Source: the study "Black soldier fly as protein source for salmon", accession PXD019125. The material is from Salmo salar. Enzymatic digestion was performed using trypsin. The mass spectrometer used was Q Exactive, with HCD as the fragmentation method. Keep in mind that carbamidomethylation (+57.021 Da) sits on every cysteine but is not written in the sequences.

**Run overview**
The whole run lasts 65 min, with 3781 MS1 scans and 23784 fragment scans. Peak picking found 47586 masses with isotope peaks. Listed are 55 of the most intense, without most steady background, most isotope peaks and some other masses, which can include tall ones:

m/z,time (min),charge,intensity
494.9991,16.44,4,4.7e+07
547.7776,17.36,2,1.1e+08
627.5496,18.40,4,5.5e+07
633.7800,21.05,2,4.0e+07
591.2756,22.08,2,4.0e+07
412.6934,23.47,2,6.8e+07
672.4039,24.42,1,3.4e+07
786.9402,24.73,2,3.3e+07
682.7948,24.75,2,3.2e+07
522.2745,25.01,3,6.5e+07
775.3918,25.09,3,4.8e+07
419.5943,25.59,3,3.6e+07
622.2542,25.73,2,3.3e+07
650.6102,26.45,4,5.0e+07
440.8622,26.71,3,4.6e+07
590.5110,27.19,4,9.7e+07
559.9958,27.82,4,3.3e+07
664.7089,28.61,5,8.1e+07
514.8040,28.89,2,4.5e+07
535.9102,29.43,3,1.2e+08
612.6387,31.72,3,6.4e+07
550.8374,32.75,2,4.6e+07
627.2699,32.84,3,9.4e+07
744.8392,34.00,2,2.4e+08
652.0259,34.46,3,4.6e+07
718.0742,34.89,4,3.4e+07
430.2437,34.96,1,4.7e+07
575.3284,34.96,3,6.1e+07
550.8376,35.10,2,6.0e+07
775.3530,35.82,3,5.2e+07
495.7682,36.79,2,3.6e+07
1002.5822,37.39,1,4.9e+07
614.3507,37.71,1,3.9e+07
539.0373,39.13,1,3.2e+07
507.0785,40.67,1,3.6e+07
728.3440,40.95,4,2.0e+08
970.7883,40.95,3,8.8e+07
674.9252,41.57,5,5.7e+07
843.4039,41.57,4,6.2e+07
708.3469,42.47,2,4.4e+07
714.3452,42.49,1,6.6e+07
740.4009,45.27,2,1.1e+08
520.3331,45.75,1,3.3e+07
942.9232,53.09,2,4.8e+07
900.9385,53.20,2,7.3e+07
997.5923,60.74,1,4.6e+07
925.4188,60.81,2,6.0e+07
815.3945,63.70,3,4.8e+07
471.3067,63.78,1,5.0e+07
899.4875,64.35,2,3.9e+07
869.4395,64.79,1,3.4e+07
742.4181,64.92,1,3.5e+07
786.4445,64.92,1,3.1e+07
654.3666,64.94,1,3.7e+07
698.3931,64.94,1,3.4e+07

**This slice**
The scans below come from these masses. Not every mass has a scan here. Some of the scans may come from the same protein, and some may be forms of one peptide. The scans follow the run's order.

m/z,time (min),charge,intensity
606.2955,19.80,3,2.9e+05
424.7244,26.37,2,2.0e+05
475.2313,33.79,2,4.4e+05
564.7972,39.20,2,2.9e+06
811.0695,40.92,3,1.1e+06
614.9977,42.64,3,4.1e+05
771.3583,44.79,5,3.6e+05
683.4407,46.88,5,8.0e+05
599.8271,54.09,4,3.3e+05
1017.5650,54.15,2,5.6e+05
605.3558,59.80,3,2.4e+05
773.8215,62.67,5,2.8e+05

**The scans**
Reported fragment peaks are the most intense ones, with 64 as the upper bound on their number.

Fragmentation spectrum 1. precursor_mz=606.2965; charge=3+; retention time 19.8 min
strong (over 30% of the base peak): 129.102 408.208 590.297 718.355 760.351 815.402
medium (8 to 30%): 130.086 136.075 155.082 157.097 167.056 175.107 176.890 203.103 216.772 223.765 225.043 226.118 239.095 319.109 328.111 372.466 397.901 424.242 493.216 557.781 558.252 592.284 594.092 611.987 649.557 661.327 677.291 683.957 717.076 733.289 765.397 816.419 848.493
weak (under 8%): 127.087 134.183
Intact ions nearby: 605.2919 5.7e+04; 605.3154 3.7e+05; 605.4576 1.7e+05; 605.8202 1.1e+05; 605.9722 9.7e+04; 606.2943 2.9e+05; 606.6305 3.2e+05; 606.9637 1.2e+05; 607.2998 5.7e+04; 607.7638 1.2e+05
Fragment matches:
590.297,y6
661.327,y7
718.355,y8
815.402,y9
408.208,y9(2+)
203.103,b2
760.351,b7
129.102,y1-H2O
130.086,y1-NH3
175.107,a2
127.087,internal-PG-CO
155.082,internal-PG
226.118,internal-PGA
Putative peptide: TTAKDQDLEPGAPSMGAK - 90%
Protein: Bifunctional glutamate/proline--tRNA ligase (LOC106561878, A0A1S3KSK9)

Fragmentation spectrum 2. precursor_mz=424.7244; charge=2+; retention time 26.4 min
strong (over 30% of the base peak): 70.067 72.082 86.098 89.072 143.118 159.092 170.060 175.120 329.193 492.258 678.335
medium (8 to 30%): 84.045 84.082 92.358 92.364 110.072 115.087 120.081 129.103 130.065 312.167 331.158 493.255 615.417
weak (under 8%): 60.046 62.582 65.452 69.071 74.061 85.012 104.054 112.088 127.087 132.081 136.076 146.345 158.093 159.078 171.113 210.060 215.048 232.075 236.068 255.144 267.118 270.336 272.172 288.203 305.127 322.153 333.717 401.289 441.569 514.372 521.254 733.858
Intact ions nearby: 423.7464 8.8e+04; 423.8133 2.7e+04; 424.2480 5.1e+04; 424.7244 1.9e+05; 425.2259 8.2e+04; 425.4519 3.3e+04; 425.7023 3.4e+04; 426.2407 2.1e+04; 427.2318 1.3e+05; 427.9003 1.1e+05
Fragment matches:
175.120,y1
272.172,y2
329.193,y3
492.258,y4
678.335,y5
171.113,b2
158.093,y1-NH3
255.144,y2-NH3
312.167,y3-NH3
331.158,y5-NH3(2+)
143.118,a2
70.067,immonium P
72.082,immonium V
112.088,immonium R-NH3
136.076,immonium Y
159.092,immonium W
Putative peptide: AVWYGPR - 99%
Protein: Bifunctional glutamate/proline--tRNA ligase (LOC106561878, A0A1S3KSK9)

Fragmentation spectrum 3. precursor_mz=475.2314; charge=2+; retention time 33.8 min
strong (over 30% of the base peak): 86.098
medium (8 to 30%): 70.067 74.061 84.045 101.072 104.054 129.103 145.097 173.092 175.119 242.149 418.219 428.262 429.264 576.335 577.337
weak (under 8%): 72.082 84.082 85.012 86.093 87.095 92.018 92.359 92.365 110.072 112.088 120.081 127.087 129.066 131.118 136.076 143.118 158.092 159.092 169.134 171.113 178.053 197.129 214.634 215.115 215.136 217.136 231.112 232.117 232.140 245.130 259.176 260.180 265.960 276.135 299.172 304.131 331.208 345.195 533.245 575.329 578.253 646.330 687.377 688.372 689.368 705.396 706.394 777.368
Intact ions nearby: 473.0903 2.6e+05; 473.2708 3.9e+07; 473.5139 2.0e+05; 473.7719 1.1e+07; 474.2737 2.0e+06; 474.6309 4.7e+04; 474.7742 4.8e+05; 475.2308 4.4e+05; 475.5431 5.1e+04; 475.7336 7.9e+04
Fragment matches:
175.119,y1
418.219,y3
533.245,y4
646.330,y5
777.368,y6
173.092,b2
304.131,b3
158.092,y1-NH3
74.061,a1
145.097,a2
276.135,a3
217.136,internal-ML-CO
245.130,internal-ML
86.098,immonium L/I
104.054,immonium M
112.088,immonium R-NH3
159.092,immonium W
Putative peptide: TAMLDGWR - 98%
Protein: NAD(P)H dehydrogenase [quinone] 1 isoform X1 (LOC106592157, A0ABM3E9D5)

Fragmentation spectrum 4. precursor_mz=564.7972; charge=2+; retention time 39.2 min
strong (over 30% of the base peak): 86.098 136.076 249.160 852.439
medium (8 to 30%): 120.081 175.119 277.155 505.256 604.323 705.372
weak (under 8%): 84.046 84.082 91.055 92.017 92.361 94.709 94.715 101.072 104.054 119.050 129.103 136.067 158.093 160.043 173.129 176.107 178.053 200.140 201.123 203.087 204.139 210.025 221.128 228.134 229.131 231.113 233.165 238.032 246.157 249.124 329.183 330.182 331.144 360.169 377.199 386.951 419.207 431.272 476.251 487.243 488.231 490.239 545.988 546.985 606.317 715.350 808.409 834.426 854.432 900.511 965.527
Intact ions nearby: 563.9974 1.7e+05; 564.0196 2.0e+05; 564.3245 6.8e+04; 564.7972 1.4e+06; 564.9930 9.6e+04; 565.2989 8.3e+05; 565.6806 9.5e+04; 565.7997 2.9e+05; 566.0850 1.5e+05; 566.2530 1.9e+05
Fragment matches:
175.119,y1
246.157,y2
377.199,y3
505.256,y4
604.323,y5
705.372,y6
852.439,y7
965.527,y8
277.155,b2
158.093,y1-NH3
229.131,y2-NH3
360.169,y3-NH3
487.243,y4-H2O
488.231,y4-NH3
834.426,y7-H2O
249.160,a2
173.129,internal-TV-CO
200.140,internal-VQ-CO
201.123,internal-TV
203.087,internal-MA
221.128,internal-FT-CO
228.134,internal-VQ
231.113,internal-FT-H2O
249.124,internal-FT
329.183,internal-TVQ
331.144,internal-QMA
476.251,internal-FTVQ
84.046,immonium Q-NH3
86.098,immonium L/I
101.072,immonium Q
104.054,immonium M
120.081,immonium F
136.076,immonium Y
Putative peptide: YIFTVQMAR - 99%
Protein: Cystatin (CYT, B5X6A6)

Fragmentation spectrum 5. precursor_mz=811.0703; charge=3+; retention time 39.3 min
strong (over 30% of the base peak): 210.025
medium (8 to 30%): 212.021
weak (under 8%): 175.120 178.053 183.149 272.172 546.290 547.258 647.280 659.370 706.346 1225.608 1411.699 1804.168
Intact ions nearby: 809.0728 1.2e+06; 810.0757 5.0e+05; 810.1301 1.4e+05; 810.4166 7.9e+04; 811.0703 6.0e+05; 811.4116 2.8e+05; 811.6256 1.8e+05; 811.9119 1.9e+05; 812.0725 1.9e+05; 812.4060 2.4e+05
Fragment matches:
175.120,y1
659.370,y7
547.258,b6
Putative peptide: MATAATAAGGTGSGGPAVGPMGVGTAVGR with an M+1 precursor - 45%; anything else - 55%
Protein: SWI/SNF complex subunit SMARCC1 isoform X1 (LOC106605342, A0A1S3RWR3), if the peptide is right

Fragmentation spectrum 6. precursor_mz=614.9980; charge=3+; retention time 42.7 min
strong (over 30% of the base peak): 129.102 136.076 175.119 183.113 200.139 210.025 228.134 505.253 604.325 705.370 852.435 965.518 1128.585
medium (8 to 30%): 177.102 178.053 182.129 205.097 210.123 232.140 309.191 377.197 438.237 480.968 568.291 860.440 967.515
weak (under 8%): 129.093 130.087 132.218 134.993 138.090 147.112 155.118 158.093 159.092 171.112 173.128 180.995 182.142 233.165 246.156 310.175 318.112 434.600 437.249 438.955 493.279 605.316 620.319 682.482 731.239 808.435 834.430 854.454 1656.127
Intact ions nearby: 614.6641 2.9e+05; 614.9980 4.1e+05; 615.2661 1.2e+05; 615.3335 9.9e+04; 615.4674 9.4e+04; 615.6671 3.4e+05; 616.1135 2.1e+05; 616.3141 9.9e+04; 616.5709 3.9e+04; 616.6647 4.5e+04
Fragment matches:
175.119,y1
246.156,y2
377.197,y3
505.253,y4
604.325,y5
705.370,y6
852.435,y7
965.518,y8
1128.585,y9
228.134,b2
834.430,b15(2+)
158.093,y1-NH3
210.123,b2-H2O
309.191,b3-H2O
310.175,b3-NH3
437.249,b5-H2O
438.237,b5-NH3
568.291,b6-H2O
860.440,b8-NH3
200.139,a2
171.112,internal-VA
136.076,immonium Y
Putative peptide: QVVAGMKYIFTVQMAR with an M+1 precursor - 99%
Protein: Cystatin (CYT, B5X6A6)

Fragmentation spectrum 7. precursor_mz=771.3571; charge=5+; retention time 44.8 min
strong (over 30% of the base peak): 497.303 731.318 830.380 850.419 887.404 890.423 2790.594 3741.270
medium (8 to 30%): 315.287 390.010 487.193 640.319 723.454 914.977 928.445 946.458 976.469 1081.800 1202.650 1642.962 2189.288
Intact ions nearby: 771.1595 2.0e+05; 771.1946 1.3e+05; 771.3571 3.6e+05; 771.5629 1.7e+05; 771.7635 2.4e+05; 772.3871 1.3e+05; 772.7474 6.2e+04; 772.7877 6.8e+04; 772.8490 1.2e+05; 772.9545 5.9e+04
Fragment matches:
497.303,y8(2+)
850.419,y14(2+)
890.423,y22(3+)
487.193,b4
731.318,b6
830.380,b7
Putative peptide: YEGHMIVPAGQ[Deamidated]GTDYEEFKSQCTDDVRLFGFVR - 40%; YEGHMIVPAGQGTDYEEFKSQCTDDVRLFGFVR with an M+1 precursor - 20%; anything else - 40%
Protein: Coactosin-like protein (cotl1, A0A1S3MNM7), if the peptide is right

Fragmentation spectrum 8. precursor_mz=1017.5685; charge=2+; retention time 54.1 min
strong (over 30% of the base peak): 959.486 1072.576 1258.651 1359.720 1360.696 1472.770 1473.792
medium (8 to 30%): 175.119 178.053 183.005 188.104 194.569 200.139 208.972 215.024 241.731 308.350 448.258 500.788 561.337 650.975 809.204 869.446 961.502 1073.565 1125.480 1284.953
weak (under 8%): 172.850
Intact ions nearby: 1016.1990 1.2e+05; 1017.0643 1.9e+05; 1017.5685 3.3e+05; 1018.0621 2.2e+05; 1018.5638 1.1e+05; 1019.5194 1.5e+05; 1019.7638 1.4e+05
Fragment matches:
175.119,y1
959.486,y9
1072.576,y10
1258.651,y11
1359.720,y12
1472.770,y13
200.139,b2
448.258,b4
561.337,b5
1473.792,b13
Putative peptide: AKFTLITWIGENVSGLQR with an M+1 precursor - 99%
Protein: Coactosin-like protein (cotl1, A0A1S3MNM7)

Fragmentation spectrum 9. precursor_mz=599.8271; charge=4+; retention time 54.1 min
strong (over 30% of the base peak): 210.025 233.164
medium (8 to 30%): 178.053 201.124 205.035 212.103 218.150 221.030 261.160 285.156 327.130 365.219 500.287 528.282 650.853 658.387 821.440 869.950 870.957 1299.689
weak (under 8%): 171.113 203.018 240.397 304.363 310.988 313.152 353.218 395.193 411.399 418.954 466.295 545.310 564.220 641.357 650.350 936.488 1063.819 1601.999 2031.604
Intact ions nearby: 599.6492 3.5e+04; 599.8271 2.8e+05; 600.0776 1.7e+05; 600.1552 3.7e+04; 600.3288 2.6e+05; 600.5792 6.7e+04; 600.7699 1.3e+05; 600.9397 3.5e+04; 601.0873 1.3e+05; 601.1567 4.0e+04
Fragment matches:
218.150,y2
365.219,y3
1299.689,y11
650.350,y11(2+)
869.950,y15(2+)
261.160,b2
545.310,b5
658.387,b6
201.124,y2-NH3
528.282,b5-NH3
641.357,b6-NH3
233.164,a2
285.156,internal-IGN
327.130,internal-PND
Putative peptide: LFIGNLPNDISDDTFKKLFAK - 90%
Protein: Splicing factor, proline- and glutamine-rich isoform X1 (LOC106570021, A0A1S3M2F7)

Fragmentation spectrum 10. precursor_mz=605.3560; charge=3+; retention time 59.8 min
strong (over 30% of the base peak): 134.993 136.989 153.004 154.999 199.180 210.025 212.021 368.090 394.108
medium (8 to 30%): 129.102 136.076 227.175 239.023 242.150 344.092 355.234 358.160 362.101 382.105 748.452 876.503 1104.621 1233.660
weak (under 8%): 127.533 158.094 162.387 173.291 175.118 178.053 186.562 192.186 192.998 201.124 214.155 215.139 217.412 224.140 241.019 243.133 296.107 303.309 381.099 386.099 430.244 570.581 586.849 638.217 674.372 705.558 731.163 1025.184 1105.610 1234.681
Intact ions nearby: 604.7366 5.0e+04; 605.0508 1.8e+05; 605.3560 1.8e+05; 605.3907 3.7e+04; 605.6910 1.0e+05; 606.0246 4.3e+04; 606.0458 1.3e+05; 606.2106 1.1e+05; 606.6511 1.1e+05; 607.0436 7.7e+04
Fragment matches:
175.118,y1
748.452,y6
876.503,y7
1104.621,y9
1233.660,y10
227.175,b2
355.234,b3
158.094,y1-NH3
430.244,y7-NH3(2+)
1234.681,b11-NH3
199.180,a2
Putative peptide: LIQLLEDIQANLFKR - 99%
Protein: a variant or close relative of Bifunctional glutamate/proline--tRNA ligase (LOC106561878, A0A1S3KSK9)

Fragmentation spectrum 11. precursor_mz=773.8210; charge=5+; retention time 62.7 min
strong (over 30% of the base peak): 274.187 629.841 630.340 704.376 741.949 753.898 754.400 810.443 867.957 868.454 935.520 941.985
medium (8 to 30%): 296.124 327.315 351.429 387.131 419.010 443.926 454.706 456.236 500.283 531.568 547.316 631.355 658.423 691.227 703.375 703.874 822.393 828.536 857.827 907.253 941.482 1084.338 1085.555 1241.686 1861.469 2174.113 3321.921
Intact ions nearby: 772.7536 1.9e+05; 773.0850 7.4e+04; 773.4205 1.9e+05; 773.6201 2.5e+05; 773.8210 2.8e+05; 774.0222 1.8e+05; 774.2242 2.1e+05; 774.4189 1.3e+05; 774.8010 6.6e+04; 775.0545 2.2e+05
Fragment matches:
274.187,y2
500.283,y4
629.841,y11(2+)
703.375,y12(2+)
753.898,y13(2+)
810.443,y14(2+)
867.957,y15(2+)
941.482,y16(2+)
741.949,b13(2+)
387.131,internal-PCE
630.340,y11(2+) 13C
703.874,y12(2+) 13C
704.376,y12(2+) 13C2
754.400,y13(2+) 13C
868.454,y15(2+) 13C
941.985,y16(2+) 13C
Putative peptide: LKTLLVERPLTFAPCELFDLTFPGGFMLRPEVR with an M+2 precursor - 90%
Protein: NAD(P)H dehydrogenase [quinone] 1 isoform X1 (LOC106592157, A0ABM3E9D5)

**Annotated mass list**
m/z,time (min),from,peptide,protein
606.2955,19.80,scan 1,TTAKDQDLEPGAPSMGAK,Bifunctional glutamate/proline--tRNA ligase (A0A1S3KSK9)
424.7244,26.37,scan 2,AVWYGPR,Bifunctional glutamate/proline--tRNA ligase (A0A1S3KSK9)
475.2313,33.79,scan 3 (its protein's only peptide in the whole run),TAMLDGWR,NAD(P)H dehydrogenase [quinone] 1 isoform X1 (A0ABM3E9D5) (rests on one peptide)
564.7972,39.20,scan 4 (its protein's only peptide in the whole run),YIFTVQMAR,CYT (rests on one peptide)
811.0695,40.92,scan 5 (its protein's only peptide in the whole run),MATAATAAGGTGSGGPAVGPMGVGTAVGR with an M+1 precursor (only a guess),"SWI/SNF complex subunit SMARCC1 isoform X1 (A0A1S3RWR3), if the peptide is right (rests on one peptide)"
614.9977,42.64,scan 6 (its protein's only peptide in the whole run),QVVAGMKYIFTVQMAR with an M+1 precursor,CYT (rests on one peptide)
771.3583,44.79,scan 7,YEGHMIVPAGQ[Deamidated]GTDYEEFKSQCTDDVRLFGFVR (only a guess),"cotl1, if the peptide is right"
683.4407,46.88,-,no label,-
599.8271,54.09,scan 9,LFIGNLPNDISDDTFKKLFAK,"Splicing factor, proline- and glutamine-rich isoform X1 (A0A1S3M2F7)"
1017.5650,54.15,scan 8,AKFTLITWIGENVSGLQR with an M+1 precursor,cotl1
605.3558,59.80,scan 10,LIQLLEDIQANLFKR,a variant or close relative of Bifunctional glutamate/proline--tRNA ligase (A0A1S3KSK9)
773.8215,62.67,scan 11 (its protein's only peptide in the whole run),LKTLLVERPLTFAPCELFDLTFPGGFMLRPEVR with an M+2 precursor,NAD(P)H dehydrogenase [quinone] 1 isoform X1 (A0ABM3E9D5) (rests on one peptide)

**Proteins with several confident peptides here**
- Scans 1, 2 and 10: 3 peptides of Bifunctional glutamate/proline--tRNA ligase (LOC106561878, A0A1S3KSK9) or of its close relatives.
- Scans 3 and 11: 2 peptides of NAD(P)H dehydrogenase [quinone] 1 isoform X1 (LOC106592157, A0ABM3E9D5). These scans cover residues 217-224 and 227-259 of its 289 residues.
- Scans 4 and 6: 2 peptides of Cystatin (CYT, B5X6A6). These scans cover residues 70-85 of its 131 residues.